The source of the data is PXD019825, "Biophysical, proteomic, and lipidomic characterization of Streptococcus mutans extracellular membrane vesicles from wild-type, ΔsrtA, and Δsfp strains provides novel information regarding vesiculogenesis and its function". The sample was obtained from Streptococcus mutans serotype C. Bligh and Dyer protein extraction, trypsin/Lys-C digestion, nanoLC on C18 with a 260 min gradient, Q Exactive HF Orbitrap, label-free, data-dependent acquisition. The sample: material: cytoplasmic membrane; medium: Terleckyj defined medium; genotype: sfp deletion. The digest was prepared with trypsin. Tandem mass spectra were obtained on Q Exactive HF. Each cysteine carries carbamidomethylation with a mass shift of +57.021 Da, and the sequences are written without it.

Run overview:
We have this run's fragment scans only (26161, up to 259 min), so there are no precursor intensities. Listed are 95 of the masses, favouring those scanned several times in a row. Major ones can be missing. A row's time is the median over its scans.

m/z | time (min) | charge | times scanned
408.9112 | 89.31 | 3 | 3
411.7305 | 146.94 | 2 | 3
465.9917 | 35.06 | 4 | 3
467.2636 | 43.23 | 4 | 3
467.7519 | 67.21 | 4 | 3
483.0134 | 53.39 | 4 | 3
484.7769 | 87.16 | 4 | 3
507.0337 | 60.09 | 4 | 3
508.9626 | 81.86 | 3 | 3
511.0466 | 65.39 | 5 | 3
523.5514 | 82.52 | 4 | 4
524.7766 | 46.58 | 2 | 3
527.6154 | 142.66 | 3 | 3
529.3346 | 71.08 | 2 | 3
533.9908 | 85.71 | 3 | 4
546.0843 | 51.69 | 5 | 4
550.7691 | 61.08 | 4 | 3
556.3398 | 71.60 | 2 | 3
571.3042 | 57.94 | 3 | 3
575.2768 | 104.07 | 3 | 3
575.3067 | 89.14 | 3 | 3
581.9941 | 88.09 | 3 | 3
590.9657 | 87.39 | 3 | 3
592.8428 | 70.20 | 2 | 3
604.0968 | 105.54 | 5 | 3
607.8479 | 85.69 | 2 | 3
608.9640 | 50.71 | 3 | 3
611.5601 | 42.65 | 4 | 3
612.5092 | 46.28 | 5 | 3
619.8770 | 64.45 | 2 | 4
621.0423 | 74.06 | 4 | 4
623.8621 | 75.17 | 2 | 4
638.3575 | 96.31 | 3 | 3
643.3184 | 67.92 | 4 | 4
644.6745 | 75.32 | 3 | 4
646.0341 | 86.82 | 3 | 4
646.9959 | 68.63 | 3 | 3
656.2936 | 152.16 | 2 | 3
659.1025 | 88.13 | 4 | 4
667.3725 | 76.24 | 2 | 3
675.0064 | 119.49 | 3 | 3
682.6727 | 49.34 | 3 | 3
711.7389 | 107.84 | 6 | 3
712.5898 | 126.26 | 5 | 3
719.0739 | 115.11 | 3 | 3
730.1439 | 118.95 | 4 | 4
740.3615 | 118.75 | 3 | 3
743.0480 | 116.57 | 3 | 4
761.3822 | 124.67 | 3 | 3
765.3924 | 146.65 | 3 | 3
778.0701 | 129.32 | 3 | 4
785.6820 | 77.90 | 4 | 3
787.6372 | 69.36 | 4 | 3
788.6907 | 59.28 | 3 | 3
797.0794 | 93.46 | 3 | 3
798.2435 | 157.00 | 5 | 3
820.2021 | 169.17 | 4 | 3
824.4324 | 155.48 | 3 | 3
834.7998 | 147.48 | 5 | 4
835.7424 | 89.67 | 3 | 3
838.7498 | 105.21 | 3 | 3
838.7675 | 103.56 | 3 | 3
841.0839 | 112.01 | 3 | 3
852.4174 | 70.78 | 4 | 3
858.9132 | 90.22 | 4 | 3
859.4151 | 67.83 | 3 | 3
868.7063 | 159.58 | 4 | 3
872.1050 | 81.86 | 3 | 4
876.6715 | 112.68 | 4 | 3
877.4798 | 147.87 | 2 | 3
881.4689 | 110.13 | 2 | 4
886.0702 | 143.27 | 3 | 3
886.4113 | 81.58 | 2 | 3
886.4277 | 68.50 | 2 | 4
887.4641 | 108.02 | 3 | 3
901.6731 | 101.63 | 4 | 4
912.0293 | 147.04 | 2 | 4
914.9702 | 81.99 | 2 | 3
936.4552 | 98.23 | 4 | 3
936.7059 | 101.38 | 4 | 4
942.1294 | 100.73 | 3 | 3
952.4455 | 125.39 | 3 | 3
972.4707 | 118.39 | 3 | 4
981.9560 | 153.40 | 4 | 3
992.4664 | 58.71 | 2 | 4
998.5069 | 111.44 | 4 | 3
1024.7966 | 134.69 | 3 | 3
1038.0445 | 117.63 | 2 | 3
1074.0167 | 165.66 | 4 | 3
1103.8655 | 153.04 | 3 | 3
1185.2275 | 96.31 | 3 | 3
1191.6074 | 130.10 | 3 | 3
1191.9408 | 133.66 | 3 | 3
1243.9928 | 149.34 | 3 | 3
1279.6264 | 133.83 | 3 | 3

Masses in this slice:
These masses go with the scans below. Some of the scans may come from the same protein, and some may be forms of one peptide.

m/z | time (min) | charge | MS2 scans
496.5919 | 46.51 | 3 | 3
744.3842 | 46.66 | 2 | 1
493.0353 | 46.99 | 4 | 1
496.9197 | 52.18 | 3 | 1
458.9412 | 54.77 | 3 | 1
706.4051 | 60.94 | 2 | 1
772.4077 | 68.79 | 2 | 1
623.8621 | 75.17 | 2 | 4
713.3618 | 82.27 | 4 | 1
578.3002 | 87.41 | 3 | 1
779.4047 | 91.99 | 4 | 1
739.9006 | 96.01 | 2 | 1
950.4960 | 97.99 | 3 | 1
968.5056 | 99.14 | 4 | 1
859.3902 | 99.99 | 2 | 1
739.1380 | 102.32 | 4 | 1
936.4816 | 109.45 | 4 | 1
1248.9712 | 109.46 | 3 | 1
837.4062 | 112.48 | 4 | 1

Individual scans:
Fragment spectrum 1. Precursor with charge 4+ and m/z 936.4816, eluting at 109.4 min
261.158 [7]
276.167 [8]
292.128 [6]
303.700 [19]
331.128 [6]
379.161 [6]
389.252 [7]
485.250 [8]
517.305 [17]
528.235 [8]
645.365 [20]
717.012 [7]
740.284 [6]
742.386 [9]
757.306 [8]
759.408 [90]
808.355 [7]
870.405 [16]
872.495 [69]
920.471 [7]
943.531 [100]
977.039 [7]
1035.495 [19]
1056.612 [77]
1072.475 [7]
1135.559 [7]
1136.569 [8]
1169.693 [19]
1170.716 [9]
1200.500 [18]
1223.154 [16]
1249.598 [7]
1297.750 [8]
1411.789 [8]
Candidates, best first:
1. LDNNADNLSDQVSYQLEVANKNQLLAINQQLTR - 99%
Source protein: DNA recombination protein RmuC (rmuC, A0AAX1K0M4)
Fragment ions: y2 = 276.167, internal YQ = 292.128, internal SYQ = 379.161, y3 = 389.252, y4 = 517.305, b5 = 528.235, y5 = 645.365, b7-NH3 = 740.284, y6-NH3 = 742.386, b7 = 757.306, y6 = 759.408, b8 = 870.405, y7 = 872.495, y8 = 943.531, y17²⁺ = 977.039, y9 = 1056.612, b10 = 1072.475, y10 = 1169.693, b11 = 1200.500, y11 = 1297.750, y12 = 1411.789

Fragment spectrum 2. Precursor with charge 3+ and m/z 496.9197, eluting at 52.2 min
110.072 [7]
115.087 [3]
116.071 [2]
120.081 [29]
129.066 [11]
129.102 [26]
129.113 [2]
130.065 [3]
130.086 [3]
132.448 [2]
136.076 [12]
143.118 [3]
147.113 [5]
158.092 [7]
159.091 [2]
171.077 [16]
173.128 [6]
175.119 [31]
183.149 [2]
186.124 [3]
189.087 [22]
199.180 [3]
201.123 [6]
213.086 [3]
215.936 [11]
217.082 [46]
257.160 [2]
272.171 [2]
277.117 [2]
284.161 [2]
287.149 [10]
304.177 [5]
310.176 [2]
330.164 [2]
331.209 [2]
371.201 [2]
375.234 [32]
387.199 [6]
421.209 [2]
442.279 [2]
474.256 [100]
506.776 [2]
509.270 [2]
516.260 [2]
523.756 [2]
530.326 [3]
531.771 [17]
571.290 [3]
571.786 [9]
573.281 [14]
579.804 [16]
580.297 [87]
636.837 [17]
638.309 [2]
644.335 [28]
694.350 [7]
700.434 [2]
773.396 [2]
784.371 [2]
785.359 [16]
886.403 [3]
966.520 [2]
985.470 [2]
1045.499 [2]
Candidates, best first:
1. TDIPN(deam)FRPGDTVR - 99%
Source protein: Large ribosomal subunit protein bL19 (rplS, Q8DTP5)
Fragment ions: F immonium = 120.081, R immonium = 129.113, y1-NH3 = 158.092, internal TV-CO = 173.128, y1 = 175.119, a2 = 189.087, internal TV = 201.123, internal PN(deam) = 213.086, b2 = 217.082, y2-NH3 = 257.160, internal FR = 304.177, b3 = 330.164, y3 = 375.234, y10³⁺ = 387.199, y8²⁺ = 474.256, y9²⁺ = 531.771, y10-H2O²⁺ = 571.290, y10-NH3²⁺ = 571.786, y10²⁺ = 580.297, y11²⁺ = 636.837, y6 = 644.335, y12²⁺ = 694.350, y9-NH3 = 1045.499

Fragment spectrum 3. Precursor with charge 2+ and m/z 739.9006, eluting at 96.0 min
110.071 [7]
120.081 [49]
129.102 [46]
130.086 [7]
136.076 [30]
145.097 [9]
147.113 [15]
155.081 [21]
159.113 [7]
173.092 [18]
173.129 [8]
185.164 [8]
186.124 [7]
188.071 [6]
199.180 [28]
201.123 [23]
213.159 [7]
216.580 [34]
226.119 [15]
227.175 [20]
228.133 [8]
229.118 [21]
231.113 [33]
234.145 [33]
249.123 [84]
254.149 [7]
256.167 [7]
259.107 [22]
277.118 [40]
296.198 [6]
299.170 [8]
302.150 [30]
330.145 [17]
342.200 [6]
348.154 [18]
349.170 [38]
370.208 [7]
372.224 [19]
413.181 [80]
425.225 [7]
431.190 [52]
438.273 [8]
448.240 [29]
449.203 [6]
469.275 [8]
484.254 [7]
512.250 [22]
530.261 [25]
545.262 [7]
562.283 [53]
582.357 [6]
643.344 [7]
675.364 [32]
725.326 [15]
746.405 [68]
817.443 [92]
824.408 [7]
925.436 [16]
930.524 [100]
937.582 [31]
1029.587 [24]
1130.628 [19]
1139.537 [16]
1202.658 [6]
Candidates, best first:
1. EFATVLAALNVDSK picked at isotope +1 - 90%
Source protein: Large ribosomal subunit protein uL4 (rplD, A0AAX1K1J5)
Fragment ions: F immonium = 120.081, y1-H2O = 129.102, y1-NH3 = 130.086, internal AT-CO = 145.097, y1 = 147.113, internal AT-H2O = 155.081, internal AT = 173.092, internal TV-CO = 173.129, internal VL-CO = 185.164, internal TV = 201.123, internal VL = 213.159, internal LN = 228.133, y2 = 234.145, a2 = 249.123, internal LAA = 256.167, b2-H2O = 259.107, b2 = 277.118, internal ALN = 299.170, b3-H2O = 330.145, b3 = 348.154, y3 = 349.170, internal AALN = 370.208, b4-H2O = 431.190, y4 = 448.240, b4 = 449.203, b5-H2O = 530.261, y5-NH3 = 545.262, y5 = 562.283, b6-H2O = 643.344, y6 = 675.364, y7 = 746.405, y8 = 817.443, y9 = 930.524, y10 = 1029.587, y11 = 1130.628

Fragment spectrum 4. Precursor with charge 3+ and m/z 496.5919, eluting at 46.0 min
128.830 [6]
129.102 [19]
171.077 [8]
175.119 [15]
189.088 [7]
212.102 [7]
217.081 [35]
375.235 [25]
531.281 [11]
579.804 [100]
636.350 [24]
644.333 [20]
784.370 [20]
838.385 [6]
Compared with scan 2, this peptide measures about 0.98 Da lighter. The peaks in common include scan 2's b2, y1, y3 and y6. Moved by the same mass, divided by the ion's charge: that scan's y9²⁺ to 531.281, y10²⁺ to 579.804, y11²⁺ to 636.350.
Candidates, best first:
1. TDIPNFRPGDTVR - 99%
Source protein: Large ribosomal subunit protein bL19 (rplS, Q8DTP5)
Fragment ions: y1 = 175.119, a2 = 189.088, internal PN = 212.102, b2 = 217.081, y3 = 375.235, y9²⁺ = 531.281, y10²⁺ = 579.804, y11²⁺ = 636.350, y6 = 644.333

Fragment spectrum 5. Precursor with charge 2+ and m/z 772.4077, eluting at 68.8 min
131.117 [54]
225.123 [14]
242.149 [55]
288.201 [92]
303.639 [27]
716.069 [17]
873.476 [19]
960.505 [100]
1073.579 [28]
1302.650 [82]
Candidates, best first:
1. LQNDLSQQLTDLR - 90%
Source protein: DNA recombination protein RmuC (rmuC, A0AAX1K0M4)
Fragment ions: b2-NH3 = 225.123, b2 = 242.149, y2 = 288.201, y7 = 873.476, y8 = 960.505, y9 = 1073.579, y11 = 1302.650

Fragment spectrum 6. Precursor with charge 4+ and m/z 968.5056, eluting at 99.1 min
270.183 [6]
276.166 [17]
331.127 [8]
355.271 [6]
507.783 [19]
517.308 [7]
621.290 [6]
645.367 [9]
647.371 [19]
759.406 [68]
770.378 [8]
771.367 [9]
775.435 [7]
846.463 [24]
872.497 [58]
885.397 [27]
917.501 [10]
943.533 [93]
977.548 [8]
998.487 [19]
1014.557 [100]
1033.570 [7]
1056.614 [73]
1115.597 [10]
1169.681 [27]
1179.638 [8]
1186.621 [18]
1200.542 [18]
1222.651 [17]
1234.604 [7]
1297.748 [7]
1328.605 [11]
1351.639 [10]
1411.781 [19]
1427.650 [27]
Compared with scan 1, the neutral mass is about 128.10 Da heavier. Recurring here: scan 1's y5, y6, y7, y8, y9, y10, y11 and y12. Moved by the same mass: scan 1's b7 to 885.397 (b8 here), b8 to 998.487 (b9 here), b11 to 1328.605 (b12 here).
Candidates, best first:
1. KLDNNADNLSDQVSYQLEVANKNQLLAINQQLTR - 99%
Source protein: DNA recombination protein RmuC (rmuC, A0AAX1K0M4)
Fragment ions: y2 = 276.166, y4 = 517.308, y5 = 645.367, y6 = 759.406, b7 = 771.367, y7 = 872.497, b8 = 885.397, y8 = 943.533, b9 = 998.487, y18²⁺ = 1033.570, y9 = 1056.614, y10 = 1169.681, b11 = 1200.542, y21²⁺ = 1222.651, y11 = 1297.748, b12 = 1328.605, b24²⁺ = 1351.639, y12 = 1411.781, b13 = 1427.650

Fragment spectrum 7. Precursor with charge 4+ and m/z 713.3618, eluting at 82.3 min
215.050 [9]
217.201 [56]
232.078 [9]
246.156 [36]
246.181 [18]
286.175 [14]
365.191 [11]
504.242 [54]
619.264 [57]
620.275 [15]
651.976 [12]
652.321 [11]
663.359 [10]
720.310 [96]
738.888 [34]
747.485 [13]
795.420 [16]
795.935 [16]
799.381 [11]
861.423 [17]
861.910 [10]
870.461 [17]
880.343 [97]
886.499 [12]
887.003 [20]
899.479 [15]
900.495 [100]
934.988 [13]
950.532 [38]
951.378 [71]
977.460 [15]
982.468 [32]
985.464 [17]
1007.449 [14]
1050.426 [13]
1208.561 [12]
Candidates, best first:
1. AVLNHQGFDAGPLRLPLVACTDEEAR picked at isotope +1 - 40%
Source protein: 4-hydroxy-tetrahydrodipicolinate synthase (dapA, Q8DUE5), if the peptide is right
Fragment ions: y2 = 246.156, internal LNH = 365.191, y4 = 504.242, y5 = 619.264, b13-NH3²⁺ = 652.321, b6 = 663.359, y6 = 720.310, b14²⁺ = 738.888, b15²⁺ = 795.420, y15²⁺ = 870.461, y7 = 880.343, b17²⁺ = 900.495, y8 = 951.378, b9 = 982.468

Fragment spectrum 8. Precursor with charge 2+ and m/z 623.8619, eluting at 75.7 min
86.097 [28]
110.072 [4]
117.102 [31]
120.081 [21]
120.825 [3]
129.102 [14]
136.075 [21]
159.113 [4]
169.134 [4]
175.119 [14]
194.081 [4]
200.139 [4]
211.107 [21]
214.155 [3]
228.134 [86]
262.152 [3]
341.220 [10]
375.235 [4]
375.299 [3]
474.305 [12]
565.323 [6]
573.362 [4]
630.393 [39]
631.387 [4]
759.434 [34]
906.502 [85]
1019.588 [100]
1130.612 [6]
Candidates, best first:
1. VQIFEGVVISR - 99%
Source protein: Large ribosomal subunit protein bL19 (rplS, Q8DTP5)
Fragment ions: L/I immonium = 86.097, F immonium = 120.081, y1 = 175.119, a2 = 200.139, b2-NH3 = 211.107, b2 = 228.134, y2 = 262.152, b3 = 341.220, y3 = 375.235, y4 = 474.305, y10-H2O²⁺ = 565.323, y6 = 630.393, y7 = 759.434, y8 = 906.502, y9 = 1019.588, y10-NH3 = 1130.612

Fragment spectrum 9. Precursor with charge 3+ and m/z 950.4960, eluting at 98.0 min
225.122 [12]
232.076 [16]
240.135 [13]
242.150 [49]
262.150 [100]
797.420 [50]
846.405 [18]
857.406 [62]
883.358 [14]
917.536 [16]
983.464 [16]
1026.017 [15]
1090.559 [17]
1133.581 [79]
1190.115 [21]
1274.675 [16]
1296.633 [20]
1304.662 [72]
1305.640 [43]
Candidates, best first:
1. LQNDLSQQLTDLREVLHQNLNDSR - 90%
Source protein: DNA recombination protein RmuC (rmuC, A0AAX1K0M4)
Fragment ions: b2-NH3 = 225.122, b2 = 242.150, y2 = 262.150, y13²⁺ = 797.420, y7 = 846.405, y8 = 983.464, y17²⁺ = 1026.017, y19²⁺ = 1133.581, y20²⁺ = 1190.115, y22²⁺ = 1304.662

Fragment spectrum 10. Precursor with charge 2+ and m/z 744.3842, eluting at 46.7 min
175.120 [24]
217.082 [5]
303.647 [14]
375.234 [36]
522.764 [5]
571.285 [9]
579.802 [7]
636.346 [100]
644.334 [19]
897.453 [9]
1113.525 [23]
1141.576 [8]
Same neutral mass as scan 4, in a different charge state. The peaks in common include scan 4's b2, y1, y3, y6, y10²⁺ and y11²⁺.
Candidates, best first:
1. TDIPNFRPGDTVR - 90%
Source protein: Large ribosomal subunit protein bL19 (rplS, Q8DTP5)
Fragment ions: y1 = 175.120, b2 = 217.082, y3 = 375.234, y9-NH3²⁺ = 522.764, y10-NH3²⁺ = 571.285, y10²⁺ = 579.802, y11²⁺ = 636.346, y6 = 644.334, b10 = 1113.525, y10-NH3 = 1141.576

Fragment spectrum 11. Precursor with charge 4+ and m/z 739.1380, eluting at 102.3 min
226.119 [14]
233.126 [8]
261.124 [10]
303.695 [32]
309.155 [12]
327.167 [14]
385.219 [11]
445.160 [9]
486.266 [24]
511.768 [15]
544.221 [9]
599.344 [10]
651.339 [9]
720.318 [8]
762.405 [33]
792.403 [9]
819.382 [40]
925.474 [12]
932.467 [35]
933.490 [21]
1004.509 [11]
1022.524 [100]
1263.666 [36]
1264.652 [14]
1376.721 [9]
Candidates, best first:
1. FKDEEAVIFPQTTAIGALPYYITHTK - 90%
Source protein: Methylenetetrahydrofolate--tRNA-(uracil-5-)-methyltransferase TrmFO (trmFO, P05428)
Fragment ions: internal PQ = 226.119, internal PY-CO = 233.126, internal PY = 261.124, internal PQT-H2O = 309.155, internal PQT = 327.167, y3 = 385.219, y4 = 486.266, y8²⁺ = 511.768, y5 = 599.344, b6 = 720.318, y6 = 762.405, b7 = 819.382, y7 = 925.474, b8 = 932.467, y8-H2O = 1004.509, y8 = 1022.524, y11 = 1263.666

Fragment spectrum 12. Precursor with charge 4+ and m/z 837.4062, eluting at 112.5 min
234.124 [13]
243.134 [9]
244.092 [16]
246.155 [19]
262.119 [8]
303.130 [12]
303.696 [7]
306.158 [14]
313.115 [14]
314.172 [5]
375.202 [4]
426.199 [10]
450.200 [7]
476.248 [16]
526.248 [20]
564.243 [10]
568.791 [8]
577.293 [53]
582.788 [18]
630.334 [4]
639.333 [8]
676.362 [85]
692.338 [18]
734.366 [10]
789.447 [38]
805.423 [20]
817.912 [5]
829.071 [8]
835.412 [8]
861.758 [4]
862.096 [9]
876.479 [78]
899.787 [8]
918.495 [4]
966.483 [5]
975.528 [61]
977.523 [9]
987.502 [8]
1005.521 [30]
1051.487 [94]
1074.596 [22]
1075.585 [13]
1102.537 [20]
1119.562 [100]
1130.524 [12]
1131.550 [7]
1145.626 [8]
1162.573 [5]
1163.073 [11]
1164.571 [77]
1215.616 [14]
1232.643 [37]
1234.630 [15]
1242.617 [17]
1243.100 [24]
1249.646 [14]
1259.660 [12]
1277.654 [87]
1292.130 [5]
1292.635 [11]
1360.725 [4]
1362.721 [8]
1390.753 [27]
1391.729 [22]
Candidates, best first:
1. TSNFAELVCSN(deam)SFRGDSLTNAVGLLKEEMR - 85%
Source protein: Methylenetetrahydrofolate--tRNA-(uracil-5-)-methyltransferase TrmFO (trmFO, P05428)
Fragment ions: b3 = 303.130, y2 = 306.158, internal AEL = 314.172, b4 = 450.200, y4 = 564.243, y11²⁺ = 630.334, y5 = 692.338, y6 = 805.423, y22³⁺ = 829.071, y23³⁺ = 862.096, y24³⁺ = 899.787, y7 = 918.495, y26³⁺ = 966.483, y8 = 975.528, y9 = 1074.596, y20²⁺ = 1119.562, y10 = 1145.626, y21²⁺ = 1163.073, y22²⁺ = 1243.100, y11 = 1259.660, y23²⁺ = 1292.635, y12 = 1360.725

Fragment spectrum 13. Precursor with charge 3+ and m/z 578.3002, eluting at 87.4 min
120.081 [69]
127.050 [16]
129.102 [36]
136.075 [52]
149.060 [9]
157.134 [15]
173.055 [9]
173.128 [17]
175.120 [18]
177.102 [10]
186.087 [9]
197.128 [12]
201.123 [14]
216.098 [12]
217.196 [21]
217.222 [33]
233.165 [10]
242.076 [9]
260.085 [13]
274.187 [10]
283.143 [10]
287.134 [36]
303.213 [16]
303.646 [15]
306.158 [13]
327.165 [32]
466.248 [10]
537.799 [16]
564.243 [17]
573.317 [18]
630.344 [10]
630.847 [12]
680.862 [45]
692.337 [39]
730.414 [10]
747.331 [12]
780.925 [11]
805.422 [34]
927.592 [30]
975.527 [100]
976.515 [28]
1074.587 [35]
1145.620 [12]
Compared with scan 12, this peptide measures about 1613.72 Da lighter. The peaks in common include that scan's y2, y4, y5, y6, y8, y9, y10 and y11²⁺.
Candidates, best first:
1. GDSLTNAVGLLKEEMR - 99%
Source protein: Methylenetetrahydrofolate--tRNA-(uracil-5-)-methyltransferase TrmFO (trmFO, P05428)
Fragment ions: b2 = 173.055, internal SL-CO = 173.128, y1 = 175.120, internal NA = 186.087, internal SL = 201.123, internal TN = 216.098, b3-H2O = 242.076, b3 = 260.085, internal TNA = 287.134, y2 = 306.158, y9²⁺ = 537.799, y4 = 564.243, y10²⁺ = 573.317, y11²⁺ = 630.344, y11²⁺ M+1 = 630.847, y12²⁺ = 680.862, y5 = 692.337, y14²⁺ = 780.925, y6 = 805.422, y8 = 975.527, y9 = 1074.587, y10 = 1145.620

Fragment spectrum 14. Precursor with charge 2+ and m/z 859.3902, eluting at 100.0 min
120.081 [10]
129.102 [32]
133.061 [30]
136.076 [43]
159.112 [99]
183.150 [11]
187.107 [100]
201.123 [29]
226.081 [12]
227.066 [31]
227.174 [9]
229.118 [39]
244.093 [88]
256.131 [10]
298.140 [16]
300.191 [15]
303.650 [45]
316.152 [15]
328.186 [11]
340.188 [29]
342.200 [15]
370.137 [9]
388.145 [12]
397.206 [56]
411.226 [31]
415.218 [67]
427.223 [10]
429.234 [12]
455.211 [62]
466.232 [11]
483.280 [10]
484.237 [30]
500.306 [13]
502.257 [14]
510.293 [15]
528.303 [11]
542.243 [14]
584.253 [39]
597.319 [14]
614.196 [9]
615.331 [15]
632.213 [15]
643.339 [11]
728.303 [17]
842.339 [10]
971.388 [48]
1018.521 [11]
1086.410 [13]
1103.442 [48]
Candidates, best first:
1. SVLDLSPLEDEGSNEN - 90%
Source protein: DNA recombination protein RmuC (rmuC, A0AAX1K0M4)
Fragment ions: y1 = 133.061, a2 = 159.112, b2 = 187.107, internal LS = 201.123, internal LD = 229.118, y2-H2O = 244.093, internal DLS-H2O = 298.140, b3 = 300.191, internal DLS = 316.152, internal VLD = 328.186, internal PLE = 340.188, internal LDL = 342.200, internal EGSN = 388.145, b4-H2O = 397.206, b4 = 415.218, internal LDLS = 429.234, internal PLED = 455.211, a5 = 500.306, b5-H2O = 510.293, b5 = 528.303, internal PLEDE = 584.253, b6-H2O = 597.319, b6 = 615.331, y6-NH3 = 632.213, y10-NH3 = 1086.410, y10 = 1103.442

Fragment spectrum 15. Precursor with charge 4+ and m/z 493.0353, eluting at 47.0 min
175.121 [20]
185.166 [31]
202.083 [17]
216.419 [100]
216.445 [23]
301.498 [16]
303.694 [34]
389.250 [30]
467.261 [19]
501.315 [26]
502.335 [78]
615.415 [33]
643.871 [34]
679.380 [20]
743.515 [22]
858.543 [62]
Candidates, best first:
1. KQLNQASNNIDKLLITR - 99%
Source protein: DNA recombination protein RmuC (rmuC, A0AAX1K0M4)
Fragment ions: y1 = 175.121, internal SN = 202.083, y3 = 389.250, b4-NH3 = 467.261, y4 = 502.335, y5 = 615.415, y11²⁺ = 643.871, y12²⁺ = 679.380, y6 = 743.515, y7 = 858.543

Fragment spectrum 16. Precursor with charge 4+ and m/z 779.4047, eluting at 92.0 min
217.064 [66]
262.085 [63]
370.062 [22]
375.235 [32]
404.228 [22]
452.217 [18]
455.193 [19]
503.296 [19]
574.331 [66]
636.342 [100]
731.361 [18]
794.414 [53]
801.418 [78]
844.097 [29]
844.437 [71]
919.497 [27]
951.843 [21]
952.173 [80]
Candidates, best first:
1. M(ox)NPLIQSLTESQLRTDIPNFRPGDTVR - 60%
Source protein: Large ribosomal subunit protein bL19 (rplS, Q8DTP5), if the peptide is right
Fragment ions: b2 = 262.085, y3 = 375.235, b4-NH3 = 455.193, y11²⁺ = 636.342, y21³⁺ = 801.418, y22³⁺ = 844.097, y22³⁺ M+1 = 844.437, y24³⁺ = 919.497, y25³⁺ = 951.843

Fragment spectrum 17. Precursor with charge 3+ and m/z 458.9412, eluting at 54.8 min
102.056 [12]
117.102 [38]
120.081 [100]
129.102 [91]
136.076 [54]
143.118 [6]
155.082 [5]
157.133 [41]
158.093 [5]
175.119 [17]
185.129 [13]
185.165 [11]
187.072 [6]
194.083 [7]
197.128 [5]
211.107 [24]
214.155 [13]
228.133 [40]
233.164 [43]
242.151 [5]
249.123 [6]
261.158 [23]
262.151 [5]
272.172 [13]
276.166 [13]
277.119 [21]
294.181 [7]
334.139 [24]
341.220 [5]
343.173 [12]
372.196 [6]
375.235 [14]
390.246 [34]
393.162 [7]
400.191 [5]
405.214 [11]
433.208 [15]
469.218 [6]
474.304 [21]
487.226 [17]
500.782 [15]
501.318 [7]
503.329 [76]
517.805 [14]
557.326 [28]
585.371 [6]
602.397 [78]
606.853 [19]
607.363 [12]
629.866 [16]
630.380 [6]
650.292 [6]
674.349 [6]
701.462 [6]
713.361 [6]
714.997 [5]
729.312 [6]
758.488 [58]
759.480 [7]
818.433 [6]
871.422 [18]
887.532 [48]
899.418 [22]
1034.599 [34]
Against scan 8, the neutral mass is about 128.09 Da heavier. Shared peaks include that scan's b2 and b3. Moved by the same mass: that scan's y2 to 390.246 (y3 here), y3 to 503.329 (y4 here), y4 to 602.397 (y5 here), y6 to 758.488 (y7 here), y7 to 887.532 (y8 here).
Candidates, best first:
1. VQIFEGVVISRK - 99%
Source protein: Large ribosomal subunit protein bL19 (rplS, Q8DTP5)
Fragment ions: E immonium = 102.056, F immonium = 120.081, y1-H2O = 129.102, internal EG = 187.072, b2-NH3 = 211.107, internal QI-CO = 214.155, b2 = 228.133, internal IF-CO = 233.164, internal QI = 242.151, internal FE-CO = 249.123, internal IF = 261.158, internal FE = 277.119, internal FEG = 334.139, b3 = 341.220, y3 = 390.246, internal FEGV = 433.208, y4 = 503.329, y9²⁺ = 517.805, y5-NH3 = 585.371, y5 = 602.397, y11-NH3²⁺ = 629.866, b6 = 674.349, y6 = 701.462, y7 = 758.488, y8 = 887.532, y9 = 1034.599

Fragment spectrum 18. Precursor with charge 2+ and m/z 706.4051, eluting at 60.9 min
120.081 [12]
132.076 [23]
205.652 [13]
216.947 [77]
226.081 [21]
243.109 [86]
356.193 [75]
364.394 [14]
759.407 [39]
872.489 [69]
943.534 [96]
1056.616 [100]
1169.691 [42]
Compared with scan 1, the neutral mass is about 2331.10 Da lighter. The peaks in common include scan 1's y6, y7, y8, y9 and y10.
Candidates, best first:
1. NQLLAINQQLTR - 90%
Source protein: DNA recombination protein RmuC (rmuC, A0AAX1K0M4)
Fragment ions: b2-NH3 = 226.081, b2 = 243.109, b3 = 356.193, y6 = 759.407, y7 = 872.489, y8 = 943.534, y9 = 1056.616, y10 = 1169.691

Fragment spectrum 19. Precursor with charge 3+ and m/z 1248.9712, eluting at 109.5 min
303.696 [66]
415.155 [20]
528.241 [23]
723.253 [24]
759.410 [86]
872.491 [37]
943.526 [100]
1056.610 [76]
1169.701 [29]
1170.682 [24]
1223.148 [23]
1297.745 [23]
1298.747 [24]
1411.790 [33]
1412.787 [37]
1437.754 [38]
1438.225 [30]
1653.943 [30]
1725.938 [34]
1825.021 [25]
Candidates, best first:
1. LDNNADNLSDQVSYQLEVANKN(deam)QLLAINQQLTR picked at isotope +1 - 40%
2. LDNNADNLSDQVSYQLEVAN(deam)KNQLLAINQQLTR picked at isotope +1 - 40%
3. LDNNADNLSDQVSYQLEVANKNQ(deam)LLAINQQLTR picked at isotope +1 - 5%
Source protein: DNA recombination protein RmuC (rmuC, A0AAX1K0M4)
Fragment ions, assuming the first: internal DNNA = 415.155, b5 = 528.241, y6 = 759.410, y7 = 872.491, y8 = 943.526, y9 = 1056.610, y10 = 1169.701, y21²⁺ = 1223.148, y11 = 1297.745, y11 M+1 = 1298.747, y12 = 1412.787, y25²⁺ = 1437.754, y15 = 1725.938, y16 = 1825.021

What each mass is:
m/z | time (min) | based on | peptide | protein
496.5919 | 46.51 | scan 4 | TDIPNFRPGDTVR | rplS
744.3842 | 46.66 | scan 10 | TDIPNFRPGDTVR | rplS
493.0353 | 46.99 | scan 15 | KQLNQASNNIDKLLITR | rmuC
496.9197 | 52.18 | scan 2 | TDIPN(deam)FRPGDTVR | rplS
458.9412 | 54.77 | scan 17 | VQIFEGVVISRK | rplS
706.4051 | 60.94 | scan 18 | NQLLAINQQLTR | rmuC
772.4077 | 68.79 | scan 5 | LQNDLSQQLTDLR | rmuC
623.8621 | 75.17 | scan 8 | VQIFEGVVISR | rplS
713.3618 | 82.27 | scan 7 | AVLNHQGFDAGPLRLPLVACTDEEAR picked at isotope +1 (only a guess) | dapA, if the peptide is right
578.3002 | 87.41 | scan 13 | GDSLTNAVGLLKEEMR | trmFO
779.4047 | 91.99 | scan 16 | M(ox)NPLIQSLTESQLRTDIPNFRPGDTVR (uncertain) | rplS, if the peptide is right
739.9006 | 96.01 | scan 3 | EFATVLAALNVDSK picked at isotope +1 | rplD
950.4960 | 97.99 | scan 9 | LQNDLSQQLTDLREVLHQNLNDSR | rmuC
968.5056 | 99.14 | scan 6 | KLDNNADNLSDQVSYQLEVANKNQLLAINQQLTR | rmuC
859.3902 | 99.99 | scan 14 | SVLDLSPLEDEGSNEN | rmuC
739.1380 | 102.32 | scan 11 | FKDEEAVIFPQTTAIGALPYYITHTK | trmFO
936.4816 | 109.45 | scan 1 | LDNNADNLSDQVSYQLEVANKNQLLAINQQLTR | rmuC
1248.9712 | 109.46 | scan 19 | LDNNADNLSDQVSYQLEVANKN(deam)QLLAINQQLTR picked at isotope +1 (uncertain) | rmuC
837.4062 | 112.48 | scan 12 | TSNFAELVCSN(deam)SFRGDSLTNAVGLLKEEMR | trmFO

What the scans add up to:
- Scans 1, 5, 6, 9, 14, 15, 18 and 19: 7 peptides of DNA recombination protein RmuC (rmuC, A0AAX1K0M4). These scans cover residues 33-90, 372-388 and 409-424 of its 424 residues.
- Scans 2, 4, 8, 10 and 17: 3 peptides of Large ribosomal subunit protein bL19 (rplS, Q8DTP5). These scans cover residues 15-27 and 40-51 of its 115 residues. Scan 16 may belong here too.
- Scans 11, 12 and 13: 3 peptides of Methylenetetrahydrofolate--tRNA-(uracil-5-)-methyltransferase TrmFO (trmFO, P05428). These scans cover residues 45-74 and 373-398 of its 444 residues.